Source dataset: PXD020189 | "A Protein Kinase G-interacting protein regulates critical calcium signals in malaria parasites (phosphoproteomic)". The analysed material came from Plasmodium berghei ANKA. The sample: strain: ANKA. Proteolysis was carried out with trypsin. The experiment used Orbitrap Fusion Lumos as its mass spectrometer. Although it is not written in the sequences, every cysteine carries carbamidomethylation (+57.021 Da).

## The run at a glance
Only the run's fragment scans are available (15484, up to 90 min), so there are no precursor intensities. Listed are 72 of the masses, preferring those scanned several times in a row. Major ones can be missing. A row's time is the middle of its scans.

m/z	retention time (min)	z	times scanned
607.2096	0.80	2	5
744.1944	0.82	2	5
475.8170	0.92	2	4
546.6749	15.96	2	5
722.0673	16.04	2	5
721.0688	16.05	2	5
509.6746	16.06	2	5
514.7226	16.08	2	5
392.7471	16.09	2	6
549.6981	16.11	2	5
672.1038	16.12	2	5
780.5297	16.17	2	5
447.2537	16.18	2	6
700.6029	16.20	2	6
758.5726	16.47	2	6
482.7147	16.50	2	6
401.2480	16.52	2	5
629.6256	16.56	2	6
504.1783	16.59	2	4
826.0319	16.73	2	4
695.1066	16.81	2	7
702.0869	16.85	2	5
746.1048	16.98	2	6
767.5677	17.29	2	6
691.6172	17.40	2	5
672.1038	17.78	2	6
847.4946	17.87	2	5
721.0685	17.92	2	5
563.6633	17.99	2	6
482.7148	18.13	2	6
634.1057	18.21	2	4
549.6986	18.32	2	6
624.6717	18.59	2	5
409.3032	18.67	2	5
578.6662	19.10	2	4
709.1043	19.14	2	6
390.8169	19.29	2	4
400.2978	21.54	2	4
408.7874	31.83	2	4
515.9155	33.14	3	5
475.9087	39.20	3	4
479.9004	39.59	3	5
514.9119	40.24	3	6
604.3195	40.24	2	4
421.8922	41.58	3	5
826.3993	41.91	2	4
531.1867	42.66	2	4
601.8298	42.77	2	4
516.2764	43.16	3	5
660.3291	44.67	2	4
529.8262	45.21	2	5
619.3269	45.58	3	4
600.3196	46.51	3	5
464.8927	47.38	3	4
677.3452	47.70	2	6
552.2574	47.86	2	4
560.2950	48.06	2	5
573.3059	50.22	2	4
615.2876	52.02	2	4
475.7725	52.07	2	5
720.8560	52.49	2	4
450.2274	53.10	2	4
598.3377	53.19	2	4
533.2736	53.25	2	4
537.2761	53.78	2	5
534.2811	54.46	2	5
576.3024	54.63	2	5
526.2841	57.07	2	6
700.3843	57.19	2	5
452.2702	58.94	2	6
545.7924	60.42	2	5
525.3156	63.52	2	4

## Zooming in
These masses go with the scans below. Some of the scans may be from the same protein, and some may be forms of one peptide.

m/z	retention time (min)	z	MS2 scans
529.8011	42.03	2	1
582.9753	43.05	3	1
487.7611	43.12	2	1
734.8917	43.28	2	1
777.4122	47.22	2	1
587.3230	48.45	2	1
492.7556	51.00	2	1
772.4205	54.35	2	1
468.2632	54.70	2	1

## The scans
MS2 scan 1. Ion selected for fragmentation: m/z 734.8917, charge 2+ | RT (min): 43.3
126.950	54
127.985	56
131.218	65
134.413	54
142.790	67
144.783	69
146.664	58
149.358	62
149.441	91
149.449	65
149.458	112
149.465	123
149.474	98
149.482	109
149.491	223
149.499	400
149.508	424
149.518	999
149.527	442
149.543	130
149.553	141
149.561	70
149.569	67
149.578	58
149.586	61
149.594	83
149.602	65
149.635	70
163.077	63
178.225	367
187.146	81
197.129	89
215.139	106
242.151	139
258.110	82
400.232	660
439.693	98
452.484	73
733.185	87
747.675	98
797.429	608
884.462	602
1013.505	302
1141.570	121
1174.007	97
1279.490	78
Assigned peaks:
* 400.232 = y4
* 797.429 = y8
* 884.462 = y9 +S
* 1013.505 = y10 +E
* 1141.570 = y11 +Q
* 215.139 = b2 +IT
* 197.129 = b2-H2O
* 187.146 = a2
Proposed peptide: ITLQESPNSVPAGR
Reliability: highly likely
From: DNA replication licensing factor MCM2 (PBANKA_1024900, A0A509AJY2)

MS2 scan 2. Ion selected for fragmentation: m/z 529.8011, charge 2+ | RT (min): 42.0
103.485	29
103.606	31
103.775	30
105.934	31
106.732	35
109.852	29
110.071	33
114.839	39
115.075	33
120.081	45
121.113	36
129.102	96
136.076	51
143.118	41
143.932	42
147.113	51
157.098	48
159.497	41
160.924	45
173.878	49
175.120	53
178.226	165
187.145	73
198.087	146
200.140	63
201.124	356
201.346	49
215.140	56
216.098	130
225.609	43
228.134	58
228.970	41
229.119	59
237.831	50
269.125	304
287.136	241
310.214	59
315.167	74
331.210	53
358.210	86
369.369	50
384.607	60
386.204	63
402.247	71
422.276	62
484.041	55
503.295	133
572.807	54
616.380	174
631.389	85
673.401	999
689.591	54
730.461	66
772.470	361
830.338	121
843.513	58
Assigned peaks:
* 175.120 = y1 +R
* 331.210 = y3 +GV
* 402.247 = y4 +A
* 503.295 = y5 +T
* 616.380 = y6 +L
* 673.401 = y7 +G
* 772.470 = y8 +V
* 843.513 = y9 +A
* 216.098 = b3 +GAS
* 287.136 = b4 +A
* 386.204 = b5 +V
* 198.087 = b3-H2O
* 269.125 = b4-H2O
* 358.210 = a5
* 129.102 = int. VG-CO
* 157.098 = int. VG
* 187.145 = int. LT-CO
* 215.140 = int. LT
* 228.134 = int. AVG
* 315.167 = int. SAVG
Proposed peptide: GASAVGLTAGVR
Reliability: almost certain
From: DNA replication licensing factor MCM2 (PBANKA_1024900, A0A509AJY2)

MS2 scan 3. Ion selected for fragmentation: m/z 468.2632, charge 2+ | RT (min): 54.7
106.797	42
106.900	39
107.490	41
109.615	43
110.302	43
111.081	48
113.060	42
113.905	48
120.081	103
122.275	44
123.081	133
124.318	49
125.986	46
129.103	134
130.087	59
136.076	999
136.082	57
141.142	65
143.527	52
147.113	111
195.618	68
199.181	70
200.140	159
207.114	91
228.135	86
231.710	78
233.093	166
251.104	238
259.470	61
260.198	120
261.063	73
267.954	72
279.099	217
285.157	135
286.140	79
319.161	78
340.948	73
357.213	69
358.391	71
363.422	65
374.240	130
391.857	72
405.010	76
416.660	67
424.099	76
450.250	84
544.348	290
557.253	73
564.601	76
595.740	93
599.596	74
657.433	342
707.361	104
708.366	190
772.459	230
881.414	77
Assigned peaks:
* 147.113 = y1 +K
* 260.198 = y2 +I
* 374.240 = y3 +N
* 544.348 = y5 +GL
* 657.433 = y6 +I
* 772.459 = y7 +D
* 279.099 = b2 +YD
* 129.103 = y1-H2O
* 130.087 = y1-NH3
* 357.213 = y3-NH3
* 251.104 = a2
* 200.140 = int. LN-CO
* 228.135 = int. LN
* 285.157 = int. GLN
* 286.140 = int. DIG
* 136.076 = imm. Y
Proposed peptide: YDIGLNIK
Reliability: almost certain
From: DNA replication licensing factor MCM2 (PBANKA_1024900, A0A509AJY2)

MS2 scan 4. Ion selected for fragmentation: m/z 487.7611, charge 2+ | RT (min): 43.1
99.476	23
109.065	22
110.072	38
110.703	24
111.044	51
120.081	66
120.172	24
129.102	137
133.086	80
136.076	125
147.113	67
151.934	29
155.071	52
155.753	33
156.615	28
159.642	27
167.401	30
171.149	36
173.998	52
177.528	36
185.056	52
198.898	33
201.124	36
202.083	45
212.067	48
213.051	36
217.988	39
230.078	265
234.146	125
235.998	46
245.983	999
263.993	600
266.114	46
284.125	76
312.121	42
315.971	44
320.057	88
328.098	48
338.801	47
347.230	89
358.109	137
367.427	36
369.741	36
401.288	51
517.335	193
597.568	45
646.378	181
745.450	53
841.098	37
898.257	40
Assigned peaks:
* 147.113 = y1 +K
* 234.146 = y2 +S
* 347.230 = y3 +I
* 517.335 = y5 +GI
* 646.378 = y6 +E
* 745.450 = y7 +V
* 230.078 = b2 +DN
* 129.102 = y1-H2O
* 212.067 = b2-H2O
* 213.051 = b2-NH3
* 312.121 = b3-NH3
* 202.083 = a2
Proposed peptide: DNVEGIISK
Reliability: almost certain
From: DNA replication licensing factor MCM2 (PBANKA_1024900, A0A509AJY2)

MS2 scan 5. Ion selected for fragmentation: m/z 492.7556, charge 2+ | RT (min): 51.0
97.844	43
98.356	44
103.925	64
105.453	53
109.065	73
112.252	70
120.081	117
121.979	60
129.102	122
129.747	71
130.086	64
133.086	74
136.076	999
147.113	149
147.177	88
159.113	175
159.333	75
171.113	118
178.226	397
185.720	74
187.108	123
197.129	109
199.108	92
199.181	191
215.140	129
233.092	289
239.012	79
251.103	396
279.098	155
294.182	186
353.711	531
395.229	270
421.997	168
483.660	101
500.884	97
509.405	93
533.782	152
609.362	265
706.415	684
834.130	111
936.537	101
Assigned peaks:
* 147.113 = y1 +K
* 294.182 = y2 +F
* 395.229 = y3 +T
* 609.362 = y5 +TL
* 706.415 = y6 +P
* 353.711 = y6(2+)
* 279.098 = b2 +YD
* 129.102 = y1-H2O
* 130.086 = y1-NH3
* 251.103 = a2
* 171.113 = int. PT-CO
* 197.129 = int. TL-H2O
* 199.108 = int. PT
* 215.140 = int. TL
* 120.081 = imm. F
* 136.076 = imm. Y
Proposed peptide: YDPTLTFK
Reliability: almost certain
From: DNA replication licensing factor MCM2 (PBANKA_1024900, A0A509AJY2)

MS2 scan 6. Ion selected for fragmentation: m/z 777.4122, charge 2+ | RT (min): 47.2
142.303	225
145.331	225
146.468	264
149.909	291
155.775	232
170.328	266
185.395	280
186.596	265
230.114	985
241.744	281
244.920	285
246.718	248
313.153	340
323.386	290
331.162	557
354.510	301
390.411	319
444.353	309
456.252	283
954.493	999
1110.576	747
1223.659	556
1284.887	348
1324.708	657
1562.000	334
Assigned peaks:
* 954.493 = y8
* 1110.576 = y10 +GV
* 1223.659 = y11 +L
* 1324.708 = y12 +T
* 230.114 = b2 +TQ
* 331.162 = b3 +T
* 313.153 = b3-H2O
Proposed peptide: TQTLGVTQNYSTLK
Reliability: highly likely
From: Coatomer subunit beta' (PBANKA_0415500, A0A509AFQ6)

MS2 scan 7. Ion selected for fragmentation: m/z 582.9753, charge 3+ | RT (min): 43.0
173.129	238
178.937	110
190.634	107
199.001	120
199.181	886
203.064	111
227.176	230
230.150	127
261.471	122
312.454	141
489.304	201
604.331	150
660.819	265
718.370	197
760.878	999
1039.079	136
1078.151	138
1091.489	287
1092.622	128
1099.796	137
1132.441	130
Assigned peaks: nothing assigned
Proposed peptide: no peptide assigned

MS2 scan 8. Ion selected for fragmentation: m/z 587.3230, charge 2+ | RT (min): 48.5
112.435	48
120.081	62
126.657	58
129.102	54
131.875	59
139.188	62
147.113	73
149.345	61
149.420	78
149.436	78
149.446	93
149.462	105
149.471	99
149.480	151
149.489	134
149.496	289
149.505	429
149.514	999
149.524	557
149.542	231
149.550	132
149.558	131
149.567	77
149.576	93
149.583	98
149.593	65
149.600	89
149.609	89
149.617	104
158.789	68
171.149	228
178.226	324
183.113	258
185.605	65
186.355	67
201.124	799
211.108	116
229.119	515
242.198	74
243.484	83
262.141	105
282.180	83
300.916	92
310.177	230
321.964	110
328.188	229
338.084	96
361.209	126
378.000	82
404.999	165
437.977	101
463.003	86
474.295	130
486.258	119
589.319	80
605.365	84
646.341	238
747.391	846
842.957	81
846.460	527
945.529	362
Assigned peaks:
* 147.113 = y1 +K
* 262.141 = y2 +D
* 361.209 = y3 +V
* 474.295 = y4 +L
* 589.319 = y5 +D
* 646.341 = y6 +G
* 747.391 = y7 +T
* 846.460 = y8 +V
* 945.529 = y9 +V
* 229.119 = b2 +EV
* 328.188 = b3 +V
* 129.102 = y1-H2O
* 211.108 = b2-H2O
* 310.177 = b3-H2O
* 201.124 = a2
Proposed peptide: EVVVTGDLVDK
Reliability: almost certain
From: DNA replication licensing factor MCM2 (PBANKA_1024900, A0A509AJY2)

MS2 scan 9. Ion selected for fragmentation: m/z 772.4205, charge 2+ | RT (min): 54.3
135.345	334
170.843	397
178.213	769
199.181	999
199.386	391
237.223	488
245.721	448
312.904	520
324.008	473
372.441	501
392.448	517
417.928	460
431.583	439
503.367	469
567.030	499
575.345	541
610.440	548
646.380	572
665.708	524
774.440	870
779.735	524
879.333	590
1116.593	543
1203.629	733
Assigned peaks:
* 575.345 = y5
* 646.380 = y6 +A
* 774.440 = y7 +Q
* 1116.593 = y10 +DQV
* 1203.629 = y11 +S
* 199.181 = a2
Proposed peptide: IINSDQVQASLLDK
Reliability: highly likely
From: Large ribosomal subunit protein uL4 (PBANKA_1106700, A0A509ALP7)

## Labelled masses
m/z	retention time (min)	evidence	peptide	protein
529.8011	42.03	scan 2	GASAVGLTAGVR	DNA replication licensing factor MCM2 (A0A509AJY2)
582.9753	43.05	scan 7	unassigned	-
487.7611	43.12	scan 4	DNVEGIISK	DNA replication licensing factor MCM2 (A0A509AJY2)
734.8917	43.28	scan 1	ITLQESPNSVPAGR	DNA replication licensing factor MCM2 (A0A509AJY2)
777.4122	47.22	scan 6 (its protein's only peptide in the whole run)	TQTLGVTQNYSTLK	Coatomer subunit beta' (A0A509AFQ6) (rests on one peptide)
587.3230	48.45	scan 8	EVVVTGDLVDK	DNA replication licensing factor MCM2 (A0A509AJY2)
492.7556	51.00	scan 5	YDPTLTFK	DNA replication licensing factor MCM2 (A0A509AJY2)
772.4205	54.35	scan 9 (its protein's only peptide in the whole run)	IINSDQVQASLLDK	Large ribosomal subunit protein uL4 (A0A509ALP7) (rests on one peptide)
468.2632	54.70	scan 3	YDIGLNIK	DNA replication licensing factor MCM2 (A0A509AJY2)

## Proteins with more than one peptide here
- Scans 1, 2, 3, 4, 5 and 8: 6 peptides of DNA replication licensing factor MCM2 (PBANKA_1024900, A0A509AJY2). These scans cover residues 390-403, 409-419, 436-443, 587-598, 674-681 and 959-967 of its 971 residues.